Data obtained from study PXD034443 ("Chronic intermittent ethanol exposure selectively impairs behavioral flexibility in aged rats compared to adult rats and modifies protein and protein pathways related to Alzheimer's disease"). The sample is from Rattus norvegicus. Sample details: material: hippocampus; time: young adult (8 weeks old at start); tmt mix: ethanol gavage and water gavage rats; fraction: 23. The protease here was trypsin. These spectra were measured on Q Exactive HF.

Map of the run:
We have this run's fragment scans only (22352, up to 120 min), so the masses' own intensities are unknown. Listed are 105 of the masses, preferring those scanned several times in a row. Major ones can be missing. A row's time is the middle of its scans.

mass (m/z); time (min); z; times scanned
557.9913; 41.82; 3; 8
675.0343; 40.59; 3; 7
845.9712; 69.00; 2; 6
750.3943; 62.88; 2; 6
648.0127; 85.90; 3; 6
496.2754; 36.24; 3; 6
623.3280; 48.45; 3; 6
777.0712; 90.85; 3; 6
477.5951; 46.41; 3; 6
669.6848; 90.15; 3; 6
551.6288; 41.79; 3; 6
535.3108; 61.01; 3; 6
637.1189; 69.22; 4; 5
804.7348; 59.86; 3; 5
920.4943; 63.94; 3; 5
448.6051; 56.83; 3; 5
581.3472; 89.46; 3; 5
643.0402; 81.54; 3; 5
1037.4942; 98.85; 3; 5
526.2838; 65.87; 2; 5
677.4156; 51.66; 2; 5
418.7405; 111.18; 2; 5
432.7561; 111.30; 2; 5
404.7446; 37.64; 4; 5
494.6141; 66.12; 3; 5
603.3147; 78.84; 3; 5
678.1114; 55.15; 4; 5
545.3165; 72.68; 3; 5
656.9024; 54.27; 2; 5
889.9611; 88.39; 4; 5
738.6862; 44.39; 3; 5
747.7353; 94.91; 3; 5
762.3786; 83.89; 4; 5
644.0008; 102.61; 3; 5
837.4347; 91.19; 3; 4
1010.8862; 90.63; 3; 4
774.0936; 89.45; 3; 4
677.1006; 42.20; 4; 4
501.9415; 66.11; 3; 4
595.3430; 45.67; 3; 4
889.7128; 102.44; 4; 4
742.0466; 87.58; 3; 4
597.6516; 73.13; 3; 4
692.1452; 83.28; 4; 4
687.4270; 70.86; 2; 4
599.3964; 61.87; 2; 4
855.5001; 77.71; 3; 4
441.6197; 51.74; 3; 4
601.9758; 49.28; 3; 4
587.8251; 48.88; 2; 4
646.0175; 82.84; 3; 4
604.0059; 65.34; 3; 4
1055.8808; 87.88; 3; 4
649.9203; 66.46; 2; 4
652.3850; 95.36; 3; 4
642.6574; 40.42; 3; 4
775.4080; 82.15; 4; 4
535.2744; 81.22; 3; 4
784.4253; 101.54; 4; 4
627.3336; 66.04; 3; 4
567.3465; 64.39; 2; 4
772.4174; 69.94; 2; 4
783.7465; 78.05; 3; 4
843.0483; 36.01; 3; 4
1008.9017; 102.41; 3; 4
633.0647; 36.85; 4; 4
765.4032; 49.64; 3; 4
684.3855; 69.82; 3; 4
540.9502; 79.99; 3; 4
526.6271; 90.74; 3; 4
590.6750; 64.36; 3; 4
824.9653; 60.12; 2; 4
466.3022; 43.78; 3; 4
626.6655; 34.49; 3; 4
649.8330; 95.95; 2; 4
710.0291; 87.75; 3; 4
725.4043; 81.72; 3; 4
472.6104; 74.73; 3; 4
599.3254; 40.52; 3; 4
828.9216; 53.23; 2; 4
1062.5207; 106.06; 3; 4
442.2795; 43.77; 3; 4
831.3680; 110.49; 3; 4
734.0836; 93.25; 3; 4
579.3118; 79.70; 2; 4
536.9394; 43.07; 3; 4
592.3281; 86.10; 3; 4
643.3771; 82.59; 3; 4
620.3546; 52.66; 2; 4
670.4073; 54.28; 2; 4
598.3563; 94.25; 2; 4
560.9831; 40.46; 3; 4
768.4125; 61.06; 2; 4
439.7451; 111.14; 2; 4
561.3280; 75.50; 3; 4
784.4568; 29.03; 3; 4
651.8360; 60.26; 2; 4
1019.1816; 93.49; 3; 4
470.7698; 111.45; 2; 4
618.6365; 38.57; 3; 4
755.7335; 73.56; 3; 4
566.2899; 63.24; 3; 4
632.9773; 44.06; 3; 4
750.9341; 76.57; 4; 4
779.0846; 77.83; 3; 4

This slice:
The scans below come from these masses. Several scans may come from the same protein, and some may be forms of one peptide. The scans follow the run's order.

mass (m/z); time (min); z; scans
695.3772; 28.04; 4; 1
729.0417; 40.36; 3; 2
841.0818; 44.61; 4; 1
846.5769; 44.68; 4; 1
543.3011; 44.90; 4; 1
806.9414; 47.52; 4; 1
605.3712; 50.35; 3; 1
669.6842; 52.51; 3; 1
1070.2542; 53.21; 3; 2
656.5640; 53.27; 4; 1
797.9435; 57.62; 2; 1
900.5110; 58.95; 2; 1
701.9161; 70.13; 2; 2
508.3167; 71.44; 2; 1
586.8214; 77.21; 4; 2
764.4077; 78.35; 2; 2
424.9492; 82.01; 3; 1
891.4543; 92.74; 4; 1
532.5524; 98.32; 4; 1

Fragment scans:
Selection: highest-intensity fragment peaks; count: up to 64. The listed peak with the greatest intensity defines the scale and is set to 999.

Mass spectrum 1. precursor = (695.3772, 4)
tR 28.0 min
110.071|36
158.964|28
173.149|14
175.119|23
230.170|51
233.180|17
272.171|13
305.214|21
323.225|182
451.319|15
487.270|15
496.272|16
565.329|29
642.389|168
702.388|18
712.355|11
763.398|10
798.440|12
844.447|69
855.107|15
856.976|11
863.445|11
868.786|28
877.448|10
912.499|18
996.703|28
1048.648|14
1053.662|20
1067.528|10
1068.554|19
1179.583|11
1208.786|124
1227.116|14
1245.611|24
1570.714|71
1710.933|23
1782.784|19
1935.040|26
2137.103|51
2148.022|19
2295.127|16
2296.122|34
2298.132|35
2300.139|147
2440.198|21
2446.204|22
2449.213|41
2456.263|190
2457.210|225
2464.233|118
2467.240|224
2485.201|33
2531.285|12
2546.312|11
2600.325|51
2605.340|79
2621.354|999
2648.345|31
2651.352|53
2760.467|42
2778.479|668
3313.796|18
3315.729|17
Candidate: (tmtpro)-PYHTHQEEEDPDIK(tmtpro)K(tmtpro)
Confidence in the match: more likely than not, 80%
From: Ras-specific guanine nucleotide-releasing factor 2 (Rasgrf2, Q99JE4), if the peptide is right
Labelled peaks:
451.319,y1
996.703,y3
1208.786,y5
1710.933,y9
565.329,b2
702.388,b3
1068.554,b6
1570.714,b10
1782.784,b12
1179.583,b7-H2O
2778.479,precursor
110.071,imm(H)
305.214,intact tag

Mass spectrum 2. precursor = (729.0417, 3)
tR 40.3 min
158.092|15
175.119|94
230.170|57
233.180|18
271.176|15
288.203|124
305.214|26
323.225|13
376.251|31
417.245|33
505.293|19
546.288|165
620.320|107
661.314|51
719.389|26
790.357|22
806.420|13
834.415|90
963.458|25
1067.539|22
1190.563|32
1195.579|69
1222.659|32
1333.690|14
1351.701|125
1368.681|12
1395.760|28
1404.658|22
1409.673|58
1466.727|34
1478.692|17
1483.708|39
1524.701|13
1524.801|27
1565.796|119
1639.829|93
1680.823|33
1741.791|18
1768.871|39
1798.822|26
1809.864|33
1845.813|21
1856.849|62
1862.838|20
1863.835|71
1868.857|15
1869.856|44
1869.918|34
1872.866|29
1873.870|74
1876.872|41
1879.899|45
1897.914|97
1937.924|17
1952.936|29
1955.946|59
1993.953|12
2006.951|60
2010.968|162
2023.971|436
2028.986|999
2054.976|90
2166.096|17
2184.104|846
Candidate: (tmtpro)-AEDVDEK(tmtpro)EDEELR
Confidence in the match: almost certain, 99%
From: Translation initiation factor eIF2B subunit epsilon (Eif2b5, Q64350)
Labelled peaks:
175.119,y1
288.203,y2
417.245,y3
546.288,y4
661.314,y5
790.357,y6
1222.659,y7
1351.701,y8
1466.727,y9
1565.796,y10
1680.823,y11
1809.864,y12
376.251,b1
505.293,b2
620.320,b3
719.389,b4
834.415,b5
963.458,b6
1395.760,b7
1524.801,b8
1639.829,b9
1768.871,b10
1897.914,b11
158.092,y1-NH3
271.176,y2-NH3
1333.690,y8-H2O
1879.899,b11-H2O
806.420,a5
1869.918,a11
305.214,intact tag

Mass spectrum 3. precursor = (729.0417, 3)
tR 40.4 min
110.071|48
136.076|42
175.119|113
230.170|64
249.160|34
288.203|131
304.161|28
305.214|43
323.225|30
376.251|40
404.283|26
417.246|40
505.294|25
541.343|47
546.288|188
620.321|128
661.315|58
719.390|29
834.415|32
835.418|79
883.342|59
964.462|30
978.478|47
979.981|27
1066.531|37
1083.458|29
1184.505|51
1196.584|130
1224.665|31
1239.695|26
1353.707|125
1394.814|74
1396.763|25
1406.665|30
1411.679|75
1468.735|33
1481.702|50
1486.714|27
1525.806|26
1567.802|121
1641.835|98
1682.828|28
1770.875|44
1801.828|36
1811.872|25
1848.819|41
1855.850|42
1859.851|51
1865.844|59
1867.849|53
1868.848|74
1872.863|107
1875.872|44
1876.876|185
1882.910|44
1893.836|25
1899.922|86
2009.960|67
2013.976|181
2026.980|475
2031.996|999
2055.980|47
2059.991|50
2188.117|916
The same precursor as scan 2 and at about the same time. Shared peaks include scan 2's b3, b4, b5, y1, y2, y3, y4 and y5.
Candidate: (tmtpro)-AEDVDEK(tmtpro)EDEELR
Confidence in the match: highly likely, 90%
From: Translation initiation factor eIF2B subunit epsilon (Eif2b5, Q64350)
Labelled peaks:
175.119,y1
288.203,y2
417.246,y3
546.288,y4
661.315,y5
376.251,b1
505.294,b2
620.321,b3
719.390,b4
834.415,b5
305.214,intact tag

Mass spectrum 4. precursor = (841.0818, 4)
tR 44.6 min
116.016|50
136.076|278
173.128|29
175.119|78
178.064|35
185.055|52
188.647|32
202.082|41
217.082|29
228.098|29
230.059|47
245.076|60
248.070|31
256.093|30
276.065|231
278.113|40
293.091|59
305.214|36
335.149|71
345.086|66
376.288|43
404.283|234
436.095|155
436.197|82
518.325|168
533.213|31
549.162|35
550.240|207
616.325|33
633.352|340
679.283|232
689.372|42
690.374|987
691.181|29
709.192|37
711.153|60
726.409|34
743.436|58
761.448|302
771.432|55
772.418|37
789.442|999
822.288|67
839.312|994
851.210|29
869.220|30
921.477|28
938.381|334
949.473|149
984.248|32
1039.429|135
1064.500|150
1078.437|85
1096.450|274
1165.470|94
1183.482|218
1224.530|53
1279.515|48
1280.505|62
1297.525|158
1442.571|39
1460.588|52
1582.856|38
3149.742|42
Candidate: (tmtpro)-VNDGVC(cam)DC(cam)C(cam)DGTDEYNSGTVC(cam)ENTC(cam)R
Confidence in the match: almost certain, 99%
From: Glucosidase 2 subunit beta (Prkcsh, F7EM53)
Labelled peaks:
175.119,y1
335.149,y2
436.197,y3
550.240,y4
679.283,y5
839.312,y6
938.381,y7
1039.429,y8
1096.450,y9
1183.482,y10
1297.525,y11
1460.588,y12
404.283,b1
518.325,b2
633.352,b3
690.374,b4
789.442,b5
949.473,b6
1064.500,b7
1224.530,b8
533.213,y4-NH3
822.288,y6-NH3
1078.437,y9-H2O
1165.470,y10-H2O
1279.515,y11-H2O
1280.505,y11-NH3
1442.571,y12-H2O
616.325,b3-NH3
771.432,b5-H2O
772.418,b5-NH3
376.288,a1
761.448,a5
921.477,a6
202.082,int. NS
217.082,int. TD
245.076,int. DE
248.070,int. C(cam)D-CO
276.065,int. C(cam)D
278.113,int. YN
436.095,int. C(cam)DC(cam)
136.076,imm(Y)
305.214,intact tag

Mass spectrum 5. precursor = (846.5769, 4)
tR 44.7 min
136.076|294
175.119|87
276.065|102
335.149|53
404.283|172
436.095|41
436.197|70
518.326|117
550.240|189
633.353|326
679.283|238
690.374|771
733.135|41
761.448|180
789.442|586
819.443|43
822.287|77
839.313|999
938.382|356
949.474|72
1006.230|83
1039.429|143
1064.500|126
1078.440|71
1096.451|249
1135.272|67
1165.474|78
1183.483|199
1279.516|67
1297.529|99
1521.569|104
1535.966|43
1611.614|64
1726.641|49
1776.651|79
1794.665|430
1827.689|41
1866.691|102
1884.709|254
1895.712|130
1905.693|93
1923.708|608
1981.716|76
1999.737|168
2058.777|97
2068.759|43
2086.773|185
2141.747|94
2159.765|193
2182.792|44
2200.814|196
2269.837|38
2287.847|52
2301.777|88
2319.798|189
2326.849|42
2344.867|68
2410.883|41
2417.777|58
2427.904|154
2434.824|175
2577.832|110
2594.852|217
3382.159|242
Compared with scan 4, this peptide measures about 21.98 Da heavier. The peaks in common include scan 4's y4, y5, y6, y7, y8, y9, y10 and y11.
Candidate: (tmtpro)-VNDGVC(cam)DC(cam)C(cam)DGTDEYNSGTVC(cam)ENTC(cam)R and a sodium ion in place of a proton (+21.982 Da), position not fixed by the fragments
Confidence in the match: highly likely, 90%
From: Glucosidase 2 subunit beta (Prkcsh, F7EM53)
Labelled peaks:
175.119,y1
335.149,y2
436.197,y3
550.240,y4
679.283,y5
839.313,y6
938.382,y7
1039.429,y8
1096.451,y9
1183.483,y10
1297.529,y11
1726.641,y14
1827.689,y15
1884.709,y16
1999.737,y17
2159.765,y18
2319.798,y19
2434.824,y20
2594.852,y21
404.283,b1
518.326,b2
633.353,b3
690.374,b4
789.442,b5
949.474,b6
1064.500,b7
1794.665,b13
1923.708,b14
2086.773,b15
2200.814,b16
2287.847,b17
2344.867,b18
822.287,y6-NH3
1078.440,y9-H2O
1165.474,y10-H2O
1279.516,y11-H2O
1866.691,y16-H2O
1981.716,y17-H2O
2141.747,y18-H2O
2301.777,y19-H2O
2417.777,y20-NH3
2577.832,y21-NH3
1776.651,b13-H2O
1905.693,b14-H2O
2068.759,b15-H2O
2182.792,b16-H2O
2269.837,b17-H2O
2326.849,b18-H2O
2427.904,b19-H2O
761.448,a5
1895.712,a14
2058.777,a15
276.065,int. C(cam)D
436.095,int. C(cam)DC(cam)
136.076,imm(Y)

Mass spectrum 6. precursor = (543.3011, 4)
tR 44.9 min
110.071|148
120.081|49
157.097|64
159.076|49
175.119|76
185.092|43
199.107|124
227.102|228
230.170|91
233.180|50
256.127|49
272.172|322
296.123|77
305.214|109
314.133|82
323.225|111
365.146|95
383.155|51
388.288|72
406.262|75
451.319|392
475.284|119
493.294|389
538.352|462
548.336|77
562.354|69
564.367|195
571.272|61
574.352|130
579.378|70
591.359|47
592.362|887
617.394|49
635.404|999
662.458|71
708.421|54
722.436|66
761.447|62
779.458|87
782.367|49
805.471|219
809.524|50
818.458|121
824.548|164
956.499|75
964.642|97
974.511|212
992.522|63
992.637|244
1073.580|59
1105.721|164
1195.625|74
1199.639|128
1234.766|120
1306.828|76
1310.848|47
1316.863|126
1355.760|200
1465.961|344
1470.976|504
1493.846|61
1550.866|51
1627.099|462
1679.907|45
Candidate: (tmtpro)-TSVPESSVAAGTGSPSK(tmtpro)
Confidence in the match: almost certain, 99%
From: LIM and calponin homology domains 1 (Limch1, A0A8I6A611)
Labelled peaks:
451.319,y1
538.352,y2
635.404,y3
722.436,y4
779.458,y5
406.262,b1
493.294,b2
592.362,b3
818.458,b5
992.522,b7
617.394,y3-H2O
761.447,y5-H2O
475.284,b2-H2O
574.352,b3-H2O
974.511,b7-H2O
1073.580,b8-H2O
564.367,a3
157.097,int. SP-CO
159.076,int. GT
185.092,int. SP
199.107,int. PE-CO
227.102,int. PE
296.123,int. PES-H2O
314.133,int. PES
571.272,int. PESSVA
305.214,intact tag

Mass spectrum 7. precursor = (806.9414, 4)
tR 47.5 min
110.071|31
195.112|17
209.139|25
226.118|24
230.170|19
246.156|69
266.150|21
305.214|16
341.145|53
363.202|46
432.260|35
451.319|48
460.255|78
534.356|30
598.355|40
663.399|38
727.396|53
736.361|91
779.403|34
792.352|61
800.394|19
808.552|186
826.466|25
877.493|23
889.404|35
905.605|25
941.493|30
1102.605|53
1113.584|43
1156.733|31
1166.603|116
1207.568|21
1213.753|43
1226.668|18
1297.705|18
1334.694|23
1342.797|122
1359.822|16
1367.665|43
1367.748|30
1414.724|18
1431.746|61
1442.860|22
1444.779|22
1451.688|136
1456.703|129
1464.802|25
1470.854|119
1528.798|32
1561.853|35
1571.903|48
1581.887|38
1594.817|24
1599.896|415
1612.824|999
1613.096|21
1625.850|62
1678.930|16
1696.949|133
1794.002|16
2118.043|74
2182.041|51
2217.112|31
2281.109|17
Candidate: (tmtpro)-AK(tmtpro)PPPGGEQEPPPPAPQDVEM(ox)K(tmtpro)
Confidence in the match: almost certain, 99%
From: 26S proteasome non-ATPase regulatory subunit 3 (Psmd3, A6HIT6)
Labelled peaks:
451.319,y1
598.355,y2
727.396,y3
826.466,y4
941.493,y5
1166.603,y7
1334.694,y9
1431.746,y10
1528.798,y11
1625.850,y12
808.552,b2
905.605,b3
1156.733,b6
1213.753,b7
1342.797,b8
1470.854,b9
1599.896,b10
1696.949,b11
1794.002,b12
534.356,y2-CH4SO
663.399,y3-CH4SO
877.493,y5-CH4SO
1102.605,y7-CH4SO
1367.748,y10-CH4SO
1414.724,y10-NH3
1464.802,y11-CH4SO
1561.853,y12-CH4SO
1581.887,b10-H2O
1678.930,b11-H2O
1442.860,a9
1571.903,a10
266.150,int. PPA
341.145,int. PQD
363.202,int. PPPA
460.255,int. PPPPA
305.214,intact tag

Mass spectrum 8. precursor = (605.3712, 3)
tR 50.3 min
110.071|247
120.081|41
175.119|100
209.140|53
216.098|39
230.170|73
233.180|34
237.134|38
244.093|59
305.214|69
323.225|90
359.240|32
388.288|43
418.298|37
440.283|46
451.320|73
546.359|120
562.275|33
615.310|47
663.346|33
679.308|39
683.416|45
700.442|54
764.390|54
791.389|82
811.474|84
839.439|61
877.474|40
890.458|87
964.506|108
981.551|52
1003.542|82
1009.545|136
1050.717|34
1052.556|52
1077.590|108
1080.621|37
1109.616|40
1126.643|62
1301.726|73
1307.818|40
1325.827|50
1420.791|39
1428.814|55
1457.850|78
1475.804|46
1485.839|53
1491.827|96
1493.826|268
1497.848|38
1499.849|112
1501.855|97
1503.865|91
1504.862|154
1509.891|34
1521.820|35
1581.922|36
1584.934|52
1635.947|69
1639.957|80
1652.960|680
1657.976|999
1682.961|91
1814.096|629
Candidate: (tmtpro)-K(tmtpro)LSLTSSLNSR
Confidence in the match: highly likely, 90%
From: Ras-specific guanine nucleotide-releasing factor 2 (Rasgrf2, Q99JE4)
Labelled peaks:
175.119,y1
663.346,y6
764.390,y7
877.474,y8
964.506,y9
1077.590,y10
1050.717,b4
1325.827,b7
1307.818,b7-H2O
1814.096,precursor
305.214,intact tag
Looks chimeric with: (tmtpro)-LQHQLVSTEDALR, 3+, precursor 605.34. Ions: y3 359.240, b2 546.359, b3 683.416, y7 791.389, b4 811.474, y8 890.458, y9 1003.542

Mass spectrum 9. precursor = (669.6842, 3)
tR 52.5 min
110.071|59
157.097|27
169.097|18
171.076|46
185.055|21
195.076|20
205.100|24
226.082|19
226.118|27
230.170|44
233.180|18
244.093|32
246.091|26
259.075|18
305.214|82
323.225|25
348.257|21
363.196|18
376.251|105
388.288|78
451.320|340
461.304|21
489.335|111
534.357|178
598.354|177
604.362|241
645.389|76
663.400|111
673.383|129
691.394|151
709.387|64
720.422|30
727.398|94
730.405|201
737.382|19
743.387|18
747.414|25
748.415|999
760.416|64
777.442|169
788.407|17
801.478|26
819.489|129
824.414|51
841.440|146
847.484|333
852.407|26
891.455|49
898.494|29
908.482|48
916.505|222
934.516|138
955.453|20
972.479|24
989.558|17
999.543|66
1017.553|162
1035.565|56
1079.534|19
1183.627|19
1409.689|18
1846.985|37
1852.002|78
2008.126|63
Candidate: (tmtpro)-ALDSGVSTMNEM(ox)K(tmtpro)
Confidence in the match: almost certain, 99%
From: Mitochondrial carrier homolog 2 (Mtch2, A0A0G2K7P7)
Labelled peaks:
451.320,y1
598.354,y2
727.398,y3
841.440,y4
972.479,y5
376.251,b1
489.335,b2
604.362,b3
691.394,b4
748.415,b5
847.484,b6
934.516,b7
1035.565,b8
1409.689,b11
534.357,y2-CH4SO
709.387,y3-H2O
777.442,y4-CH4SO
824.414,y4-NH3
908.482,y5-CH4SO
955.453,y5-NH3
673.383,b4-H2O
730.405,b5-H2O
916.505,b7-H2O
1017.553,b8-H2O
348.257,a1
663.400,a4
720.422,a5
819.489,a6
157.097,int. GV
226.082,int. NE-H2O
244.093,int. NE
246.091,int. MN
305.214,intact tag

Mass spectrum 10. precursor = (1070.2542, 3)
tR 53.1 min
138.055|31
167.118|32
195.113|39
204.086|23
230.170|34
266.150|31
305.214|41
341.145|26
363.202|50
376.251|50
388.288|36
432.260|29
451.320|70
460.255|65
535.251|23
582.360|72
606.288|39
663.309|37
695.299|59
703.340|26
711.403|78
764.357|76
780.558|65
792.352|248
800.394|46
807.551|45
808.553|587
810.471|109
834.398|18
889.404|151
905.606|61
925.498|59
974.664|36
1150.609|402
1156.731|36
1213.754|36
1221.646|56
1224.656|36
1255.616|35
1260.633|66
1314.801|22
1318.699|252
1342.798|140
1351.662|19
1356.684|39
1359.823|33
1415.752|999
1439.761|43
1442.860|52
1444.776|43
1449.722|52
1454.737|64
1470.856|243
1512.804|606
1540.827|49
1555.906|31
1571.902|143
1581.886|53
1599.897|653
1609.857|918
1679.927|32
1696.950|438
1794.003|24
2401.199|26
Against scan 7, this peptide measures about 16.00 Da lighter. Recurring here: that scan's b6, b7, b8, b9, b10, b11, b12 and y1. Shifted by that mass: scan 7's y2 to 582.360, y3 to 711.403, y4 to 810.471, y5 to 925.498, y7 to 1150.609.
Candidate: (tmtpro)-AK(tmtpro)PPPGGEQEPPPPAPQDVEMK(tmtpro)
Confidence in the match: almost certain, 99%
From: 26S proteasome non-ATPase regulatory subunit 3 (Psmd3, A6HIT6)
Labelled peaks:
451.320,y1
582.360,y2
711.403,y3
810.471,y4
925.498,y5
1150.609,y7
1221.646,y8
1318.699,y9
1415.752,y10
1512.804,y11
1609.857,y12
2401.199,y20
376.251,b1
808.553,b2
905.606,b3
1156.731,b6
1213.754,b7
1342.798,b8
1470.856,b9
1599.897,b10
1696.950,b11
1794.003,b12
1581.886,b10-H2O
1679.927,b11-NH3
780.558,a2
1314.801,a8
1442.860,a9
1571.902,a10
167.118,int. PP-CO
195.113,int. PP
266.150,int. PPA
341.145,int. PQD
363.202,int. PPPA
460.255,int. PPPPA
535.251,int. PPPGGE
606.288,int. PPAPQD
305.214,intact tag

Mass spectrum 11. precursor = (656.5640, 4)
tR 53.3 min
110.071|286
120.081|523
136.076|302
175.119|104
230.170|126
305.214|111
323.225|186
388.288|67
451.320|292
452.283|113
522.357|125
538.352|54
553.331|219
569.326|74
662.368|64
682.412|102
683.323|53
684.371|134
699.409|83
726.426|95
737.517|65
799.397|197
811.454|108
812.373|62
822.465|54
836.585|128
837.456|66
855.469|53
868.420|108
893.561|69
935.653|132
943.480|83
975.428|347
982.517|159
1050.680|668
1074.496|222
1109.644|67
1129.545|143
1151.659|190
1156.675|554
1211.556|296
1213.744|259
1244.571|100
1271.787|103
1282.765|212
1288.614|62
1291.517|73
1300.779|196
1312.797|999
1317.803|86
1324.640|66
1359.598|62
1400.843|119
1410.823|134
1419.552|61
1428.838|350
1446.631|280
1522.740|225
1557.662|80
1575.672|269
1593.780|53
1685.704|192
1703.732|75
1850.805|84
Candidate: (tmtpro)-FTMDC(cam)AAPTIHVYEQHENR
Confidence in the match: almost certain, 99%
From: ER membrane protein complex subunit 8 (Emc8, Q5FVL2)
Labelled peaks:
175.119,y1
683.323,y5
975.428,y7
1074.496,y8
1211.556,y9
1324.640,y10
1522.740,y12
1593.780,y13
452.283,b1
553.331,b2
684.371,b3
799.397,b4
110.071,imm(H)
120.081,imm(F)
136.076,imm(Y)
305.214,intact tag

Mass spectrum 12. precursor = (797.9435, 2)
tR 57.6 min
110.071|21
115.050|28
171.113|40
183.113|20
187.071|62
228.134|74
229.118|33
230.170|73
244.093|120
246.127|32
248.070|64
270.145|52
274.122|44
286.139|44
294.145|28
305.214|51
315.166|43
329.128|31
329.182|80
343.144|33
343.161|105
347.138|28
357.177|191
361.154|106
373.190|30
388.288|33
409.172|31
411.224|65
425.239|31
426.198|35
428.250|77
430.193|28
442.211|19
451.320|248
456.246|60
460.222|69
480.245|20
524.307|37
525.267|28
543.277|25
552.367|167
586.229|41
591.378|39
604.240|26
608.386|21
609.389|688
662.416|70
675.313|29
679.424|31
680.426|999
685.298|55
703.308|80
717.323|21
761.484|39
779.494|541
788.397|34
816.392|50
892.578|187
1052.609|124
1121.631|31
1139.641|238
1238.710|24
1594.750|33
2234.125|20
Candidate: LGGEVSC(cam)LVAGTK(tmtpro)
Confidence in the match: almost certain, 99%
From: Electron transfer flavoprotein subunit alpha, mitochondrial (Etfa, P13803)
Labelled peaks:
451.320,y1
552.367,y2
609.389,y3
680.426,y4
779.494,y5
892.578,y6
1052.609,y7
1139.641,y8
1238.710,y9
171.113,b2
228.134,b3
357.177,b4
456.246,b5
543.277,b6
703.308,b7
816.392,b8
591.378,y3-H2O
662.416,y4-H2O
761.484,y5-H2O
1121.631,y8-H2O
525.267,b6-H2O
685.298,b7-H2O
329.182,a4
428.250,a5
675.313,a7
788.397,a8
115.050,int. GG
187.071,int. GE
229.118,int. EV
244.093,int. GGE
246.127,int. C(cam)L-CO
248.070,int. SC(cam)
274.122,int. C(cam)L
286.139,int. GEV
329.128,int. VSC(cam)-H2O
343.144,int. SC(cam)L-H2O
343.161,int. GGEV
347.138,int. VSC(cam)
361.154,int. SC(cam)L
373.190,int. C(cam)LV
460.222,int. VSC(cam)L
305.214,intact tag

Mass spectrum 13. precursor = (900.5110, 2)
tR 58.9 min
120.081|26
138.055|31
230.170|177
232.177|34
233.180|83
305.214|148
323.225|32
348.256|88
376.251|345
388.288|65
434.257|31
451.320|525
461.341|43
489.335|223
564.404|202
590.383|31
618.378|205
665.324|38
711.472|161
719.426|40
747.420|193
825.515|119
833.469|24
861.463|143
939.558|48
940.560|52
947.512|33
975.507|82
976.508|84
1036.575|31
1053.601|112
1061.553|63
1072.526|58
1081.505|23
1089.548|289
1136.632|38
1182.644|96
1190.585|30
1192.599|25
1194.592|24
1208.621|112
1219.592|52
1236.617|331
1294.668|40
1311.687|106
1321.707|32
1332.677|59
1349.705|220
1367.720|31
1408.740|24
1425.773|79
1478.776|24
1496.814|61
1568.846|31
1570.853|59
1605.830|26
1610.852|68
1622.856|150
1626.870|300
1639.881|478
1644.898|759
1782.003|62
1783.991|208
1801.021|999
Candidate: (tmtpro)-AIEENNNFIK(tmtpro)
Confidence in the match: almost certain, 99%
From: Stathmin-4 (Stmn4, P63043)
Labelled peaks:
451.320,y1
564.404,y2
711.472,y3
825.515,y4
939.558,y5
1053.601,y6
1182.644,y7
1311.687,y8
376.251,b1
489.335,b2
618.378,b3
747.420,b4
861.463,b5
975.507,b6
1089.548,b7
1236.617,b8
1349.705,b9
1036.575,y6-NH3
1294.668,y8-NH3
1072.526,b7-NH3
1219.592,b8-NH3
1332.677,b9-NH3
348.256,a1
461.341,a2
590.383,a3
719.426,a4
833.469,a5
947.512,a6
1061.553,a7
1208.621,a8
1321.707,a9
120.081,imm(F)
305.214,intact tag
940.560,y5 isotope
976.508,b6 isotope

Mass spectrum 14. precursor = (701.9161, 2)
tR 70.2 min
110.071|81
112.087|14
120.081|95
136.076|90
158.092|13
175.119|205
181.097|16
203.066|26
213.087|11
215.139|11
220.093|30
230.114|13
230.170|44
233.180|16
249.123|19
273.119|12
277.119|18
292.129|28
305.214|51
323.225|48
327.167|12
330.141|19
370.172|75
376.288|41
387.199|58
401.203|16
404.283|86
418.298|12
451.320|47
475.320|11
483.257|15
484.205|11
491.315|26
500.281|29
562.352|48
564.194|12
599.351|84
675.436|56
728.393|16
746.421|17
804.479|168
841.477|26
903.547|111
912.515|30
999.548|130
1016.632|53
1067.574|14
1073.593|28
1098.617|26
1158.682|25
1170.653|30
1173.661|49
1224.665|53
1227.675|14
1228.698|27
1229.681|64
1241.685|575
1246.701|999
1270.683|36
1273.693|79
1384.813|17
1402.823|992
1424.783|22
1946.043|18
Candidate: (tmtpro)-VSALEVLPDR
Confidence in the match: almost certain, 99%
From: Spindlin-1 (Spin1, Q4V8J7)
Labelled peaks:
175.119,y1
387.199,y3
500.281,y4
599.351,y5
728.393,y6
841.477,y7
912.515,y8
999.548,y9
404.283,b1
491.315,b2
562.352,b3
675.436,b4
804.479,b5
903.547,b6
1016.632,b7
158.092,y1-NH3
273.119,y2-NH3
370.172,y3-NH3
483.257,y4-NH3
376.288,a1
1402.823,precursor
401.203,int. SALE
112.087,imm(R-NH3)
305.214,intact tag

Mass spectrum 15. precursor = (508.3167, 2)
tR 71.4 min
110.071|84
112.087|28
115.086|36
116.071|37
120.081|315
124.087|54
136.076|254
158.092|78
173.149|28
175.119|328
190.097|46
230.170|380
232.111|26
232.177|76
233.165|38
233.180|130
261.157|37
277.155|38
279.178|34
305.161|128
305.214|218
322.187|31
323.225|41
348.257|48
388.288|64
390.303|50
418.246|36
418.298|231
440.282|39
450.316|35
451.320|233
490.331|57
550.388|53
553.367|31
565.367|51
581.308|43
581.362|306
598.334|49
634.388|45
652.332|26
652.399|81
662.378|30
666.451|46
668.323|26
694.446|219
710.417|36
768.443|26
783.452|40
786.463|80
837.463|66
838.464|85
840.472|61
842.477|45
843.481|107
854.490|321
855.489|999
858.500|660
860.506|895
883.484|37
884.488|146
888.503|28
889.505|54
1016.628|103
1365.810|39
Candidate: none found

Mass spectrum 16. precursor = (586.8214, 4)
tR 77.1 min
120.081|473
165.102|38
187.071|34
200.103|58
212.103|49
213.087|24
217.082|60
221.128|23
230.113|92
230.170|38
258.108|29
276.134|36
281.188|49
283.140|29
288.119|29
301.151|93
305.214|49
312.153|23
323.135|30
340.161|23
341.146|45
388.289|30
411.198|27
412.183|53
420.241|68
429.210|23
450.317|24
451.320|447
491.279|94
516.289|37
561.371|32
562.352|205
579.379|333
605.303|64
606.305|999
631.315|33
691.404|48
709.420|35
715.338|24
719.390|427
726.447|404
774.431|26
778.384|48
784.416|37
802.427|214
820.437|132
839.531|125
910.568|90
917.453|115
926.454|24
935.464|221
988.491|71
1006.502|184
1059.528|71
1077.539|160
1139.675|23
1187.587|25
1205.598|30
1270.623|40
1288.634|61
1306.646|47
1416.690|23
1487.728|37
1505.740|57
Candidate: (tmtpro)-DADLTDAAQTQALFQK(tmtpro)
Confidence in the match: almost certain, 99%
From: GDP-L-fucose synthase (Gfus, G3V762)
Labelled peaks:
451.320,y1
579.379,y2
726.447,y3
839.531,y4
910.568,y5
1139.675,y7
420.241,b1
491.279,b2
606.305,b3
719.390,b4
820.437,b5
935.464,b6
1006.502,b7
1077.539,b8
1205.598,b9
1306.646,b10
1505.740,b12
561.371,y2-H2O
562.352,y2-NH3
709.420,y3-NH3
802.427,b5-H2O
917.453,b6-H2O
988.491,b7-H2O
1059.528,b8-H2O
1187.587,b9-H2O
1288.634,b10-H2O
1416.690,b11-H2O
1487.728,b12-H2O
187.071,int. AD
200.103,int. AQ
212.103,int. QT-H2O
217.082,int. TD
230.113,int. QT
258.108,int. DAA
276.134,int. FQ
283.140,int. AQT-H2O
288.119,int. TDA
301.151,int. AQT
429.210,int. AQTQ
120.081,imm(F)
305.214,intact tag

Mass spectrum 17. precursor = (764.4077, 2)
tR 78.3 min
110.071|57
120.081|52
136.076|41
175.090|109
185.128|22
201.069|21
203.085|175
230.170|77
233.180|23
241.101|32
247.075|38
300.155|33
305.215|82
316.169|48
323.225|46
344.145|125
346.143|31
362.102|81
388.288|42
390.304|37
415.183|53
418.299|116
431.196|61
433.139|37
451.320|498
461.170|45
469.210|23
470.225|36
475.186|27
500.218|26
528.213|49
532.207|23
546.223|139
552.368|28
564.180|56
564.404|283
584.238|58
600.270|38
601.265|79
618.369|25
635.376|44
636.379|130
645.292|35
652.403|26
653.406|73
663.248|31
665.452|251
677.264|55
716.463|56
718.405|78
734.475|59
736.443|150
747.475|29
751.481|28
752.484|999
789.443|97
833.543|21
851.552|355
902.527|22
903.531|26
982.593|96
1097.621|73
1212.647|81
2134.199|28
Candidate: MALDDMVSTLK(tmtpro)
Confidence in the match: almost certain, 99%
From: T-complex protein 1 subunit gamma (Cct3, Q6P502)
Labelled peaks:
451.320,y1
564.404,y2
665.452,y3
752.484,y4
851.552,y5
982.593,y6
1097.621,y7
1212.647,y8
203.085,b2
316.169,b3
431.196,b4
546.223,b5
677.264,b6
734.475,y4-H2O
833.543,y5-H2O
528.213,b5-H2O
175.090,a2
185.128,int. AL
247.075,int. DM
300.155,int. ALD
344.145,int. LDD
346.143,int. DMV
362.102,int. DDM
415.183,int. ALDD
461.170,int. DDMV
475.186,int. LDDM
305.215,intact tag

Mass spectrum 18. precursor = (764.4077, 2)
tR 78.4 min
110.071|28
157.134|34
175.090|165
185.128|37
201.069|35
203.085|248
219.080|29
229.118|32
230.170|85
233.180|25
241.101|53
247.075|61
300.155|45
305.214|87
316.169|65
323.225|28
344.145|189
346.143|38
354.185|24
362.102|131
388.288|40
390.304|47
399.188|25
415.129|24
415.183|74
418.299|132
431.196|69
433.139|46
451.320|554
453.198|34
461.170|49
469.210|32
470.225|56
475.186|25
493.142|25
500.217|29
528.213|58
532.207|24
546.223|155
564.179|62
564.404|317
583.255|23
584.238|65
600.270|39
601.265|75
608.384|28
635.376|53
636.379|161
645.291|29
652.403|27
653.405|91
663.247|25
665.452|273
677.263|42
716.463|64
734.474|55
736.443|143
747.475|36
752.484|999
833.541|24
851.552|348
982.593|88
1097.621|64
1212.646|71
Same precursor as scan 17 and at about the same time. The peaks in common include scan 17's y1, y2, y3, y4, y5, y6, y7 and y8.
Candidate: MALDDMVSTLK(tmtpro)
Confidence in the match: almost certain, 99%
From: T-complex protein 1 subunit gamma (Cct3, Q6P502)
Labelled peaks:
451.320,y1
564.404,y2
665.452,y3
752.484,y4
851.552,y5
982.593,y6
1097.621,y7
1212.646,y8
203.085,b2
316.169,b3
431.196,b4
546.223,b5
677.263,b6
734.474,y4-H2O
833.541,y5-H2O
528.213,b5-H2O
175.090,a2
157.134,int. AL-CO
185.128,int. AL
219.080,int. DM-CO
229.118,int. LD
247.075,int. DM
300.155,int. ALD
344.145,int. LDD
346.143,int. DMV
362.102,int. DDM
415.183,int. ALDD
461.170,int. DDMV
475.186,int. LDDM
305.214,intact tag

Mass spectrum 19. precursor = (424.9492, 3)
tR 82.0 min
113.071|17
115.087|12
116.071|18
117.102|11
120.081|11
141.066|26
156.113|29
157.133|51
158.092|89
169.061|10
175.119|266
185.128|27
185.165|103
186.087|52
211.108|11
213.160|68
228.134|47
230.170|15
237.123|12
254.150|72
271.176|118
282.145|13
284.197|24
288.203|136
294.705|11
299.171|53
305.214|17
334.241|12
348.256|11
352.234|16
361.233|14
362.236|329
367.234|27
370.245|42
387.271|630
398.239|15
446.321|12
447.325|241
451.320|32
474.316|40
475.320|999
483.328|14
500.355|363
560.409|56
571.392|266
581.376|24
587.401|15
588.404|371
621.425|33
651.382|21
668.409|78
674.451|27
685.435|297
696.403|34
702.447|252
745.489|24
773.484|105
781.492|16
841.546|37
Candidate: (tmtpro)-GLLNAIVIR
Confidence in the match: almost certain, 99%
From: Ornithine aminotransferase, mitochondrial (Oat, P04182)
Labelled peaks:
175.119,y1
288.203,y2
387.271,y3
500.355,y4
571.392,y5
685.435,y6
362.236,b1
475.320,b2
588.404,b3
702.447,b4
773.484,b5
158.092,y1-NH3
271.176,y2-NH3
370.245,y3-NH3
483.328,y4-NH3
668.409,y6-NH3
781.492,y7-NH3
334.241,a1
447.325,a2
560.409,a3
674.451,a4
745.489,a5
157.133,int. AI-CO
185.128,int. AI
185.165,int. IV-CO
186.087,int. NA
213.160,int. IV
228.134,int. LN
284.197,int. AIV
299.171,int. LNA
398.239,int. NAIV
305.214,intact tag

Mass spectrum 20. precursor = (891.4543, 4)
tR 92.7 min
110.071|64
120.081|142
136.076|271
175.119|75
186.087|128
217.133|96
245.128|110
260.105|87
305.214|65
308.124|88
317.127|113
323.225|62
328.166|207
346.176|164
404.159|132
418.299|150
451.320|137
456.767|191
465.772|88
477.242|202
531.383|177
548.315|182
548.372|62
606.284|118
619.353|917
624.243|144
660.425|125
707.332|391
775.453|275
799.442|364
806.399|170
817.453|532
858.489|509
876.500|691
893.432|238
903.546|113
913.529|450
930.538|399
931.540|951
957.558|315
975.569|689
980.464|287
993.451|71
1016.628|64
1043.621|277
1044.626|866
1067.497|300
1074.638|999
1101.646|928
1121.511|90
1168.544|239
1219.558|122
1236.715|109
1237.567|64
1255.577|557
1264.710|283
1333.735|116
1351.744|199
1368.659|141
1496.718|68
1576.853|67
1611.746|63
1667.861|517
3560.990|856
Candidate: (tmtpro)-IIEDTVVPFTISSSSADQLSTSSSVTEGSGTR
Confidence in the match: almost certain, 99%
From: LIM and calponin homology domains 1 (Limch1, A0A8I6A611)
Labelled peaks:
175.119,y1
477.242,y5
606.284,y6
707.332,y7
806.399,y8
893.432,y9
980.464,y10
1067.497,y11
1168.544,y12
1255.577,y13
1368.659,y14
1496.718,y15
1611.746,y16
418.299,b1
531.383,b2
660.425,b3
775.453,b4
876.500,b5
975.569,b6
1074.638,b7
1237.567,y13-H2O
858.489,b5-H2O
957.558,b6-H2O
328.166,int. PFT-H2O
346.176,int. PFT
120.081,imm(F)
305.214,intact tag

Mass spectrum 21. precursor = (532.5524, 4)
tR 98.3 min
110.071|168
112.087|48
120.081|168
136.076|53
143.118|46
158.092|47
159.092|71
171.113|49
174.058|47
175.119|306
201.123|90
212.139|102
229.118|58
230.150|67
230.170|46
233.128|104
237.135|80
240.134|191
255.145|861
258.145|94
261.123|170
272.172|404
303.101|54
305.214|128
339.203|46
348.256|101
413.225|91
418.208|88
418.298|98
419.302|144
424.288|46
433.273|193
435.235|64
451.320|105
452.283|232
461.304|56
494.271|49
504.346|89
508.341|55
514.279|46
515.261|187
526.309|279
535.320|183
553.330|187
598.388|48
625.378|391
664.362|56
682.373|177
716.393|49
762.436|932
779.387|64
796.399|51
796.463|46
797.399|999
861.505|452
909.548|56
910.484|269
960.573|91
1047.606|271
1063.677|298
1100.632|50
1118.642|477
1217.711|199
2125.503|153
Candidate: (tmtpro)-FTEDLVASVVHVLTHR
Confidence in the match: almost certain, 99%
From: MTOR-associated protein MEAK7 (Meak7, A0ABK0LQB5)
Labelled peaks:
175.119,y1
413.225,y3
526.309,y4
625.378,y5
762.436,y6
861.505,y7
960.573,y8
1047.606,y9
1118.642,y10
1217.711,y11
452.283,b1
553.330,b2
682.373,b3
797.399,b4
910.484,b5
158.092,y1-NH3
255.145,y4-NH3^2+
1100.632,y10-H2O
535.320,b2-H2O
664.362,b3-H2O
779.387,b4-H2O
424.288,a1
143.118,int. VA-CO
171.113,int. VA
201.123,int. DL-CO
229.118,int. DL
237.135,int. VH
240.134,int. VAS-H2O
258.145,int. VAS
110.071,imm(H)
112.087,imm(R-NH3)
120.081,imm(F)
305.214,intact tag

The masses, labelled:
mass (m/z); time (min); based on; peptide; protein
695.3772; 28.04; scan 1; (tmtpro)-PYHTHQEEEDPDIK(tmtpro)K(tmtpro) (uncertain); Rasgrf2, if the peptide is right
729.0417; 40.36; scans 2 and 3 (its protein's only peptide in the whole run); (tmtpro)-AEDVDEK(tmtpro)EDEELR; Eif2b5 (rests on one peptide)
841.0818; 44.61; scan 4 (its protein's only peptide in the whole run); (tmtpro)-VNDGVC(cam)DC(cam)C(cam)DGTDEYNSGTVC(cam)ENTC(cam)R; Prkcsh (rests on one peptide)
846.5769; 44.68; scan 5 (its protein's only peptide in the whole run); (tmtpro)-VNDGVC(cam)DC(cam)C(cam)DGTDEYNSGTVC(cam)ENTC(cam)R with a sodium ion in place of a proton (+21.982 Da); the site is not settled; Prkcsh (rests on one peptide)
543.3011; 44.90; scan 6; (tmtpro)-TSVPESSVAAGTGSPSK(tmtpro); Limch1
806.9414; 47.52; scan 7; (tmtpro)-AK(tmtpro)PPPGGEQEPPPPAPQDVEM(ox)K(tmtpro); Psmd3
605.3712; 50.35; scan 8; (tmtpro)-K(tmtpro)LSLTSSLNSR; Rasgrf2
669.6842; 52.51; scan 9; (tmtpro)-ALDSGVSTMNEM(ox)K(tmtpro); Mtch2
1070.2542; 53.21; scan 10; (tmtpro)-AK(tmtpro)PPPGGEQEPPPPAPQDVEMK(tmtpro); Psmd3
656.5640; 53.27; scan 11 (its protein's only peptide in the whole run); (tmtpro)-FTMDC(cam)AAPTIHVYEQHENR; Emc8 (rests on one peptide)
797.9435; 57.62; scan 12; LGGEVSC(cam)LVAGTK(tmtpro); Etfa
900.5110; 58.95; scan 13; (tmtpro)-AIEENNNFIK(tmtpro); Stmn4
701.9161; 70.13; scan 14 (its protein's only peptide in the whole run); (tmtpro)-VSALEVLPDR; Spin1 (rests on one peptide)
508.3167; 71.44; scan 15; unknown; -
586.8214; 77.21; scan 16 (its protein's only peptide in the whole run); (tmtpro)-DADLTDAAQTQALFQK(tmtpro); Gfus (rests on one peptide)
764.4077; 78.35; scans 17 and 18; MALDDMVSTLK(tmtpro); Cct3
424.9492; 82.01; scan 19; (tmtpro)-GLLNAIVIR; Oat
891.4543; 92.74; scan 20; (tmtpro)-IIEDTVVPFTISSSSADQLSTSSSVTEGSGTR; Limch1
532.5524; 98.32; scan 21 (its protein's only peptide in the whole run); (tmtpro)-FTEDLVASVVHVLTHR; Meak7 (rests on one peptide)

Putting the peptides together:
- Scans 6 and 20: 2 peptides of LIM and calponin homology domains 1 (Limch1, A0A8I6A611). These scans cover residues 960-976 and 1275-1306 of its 1538 residues.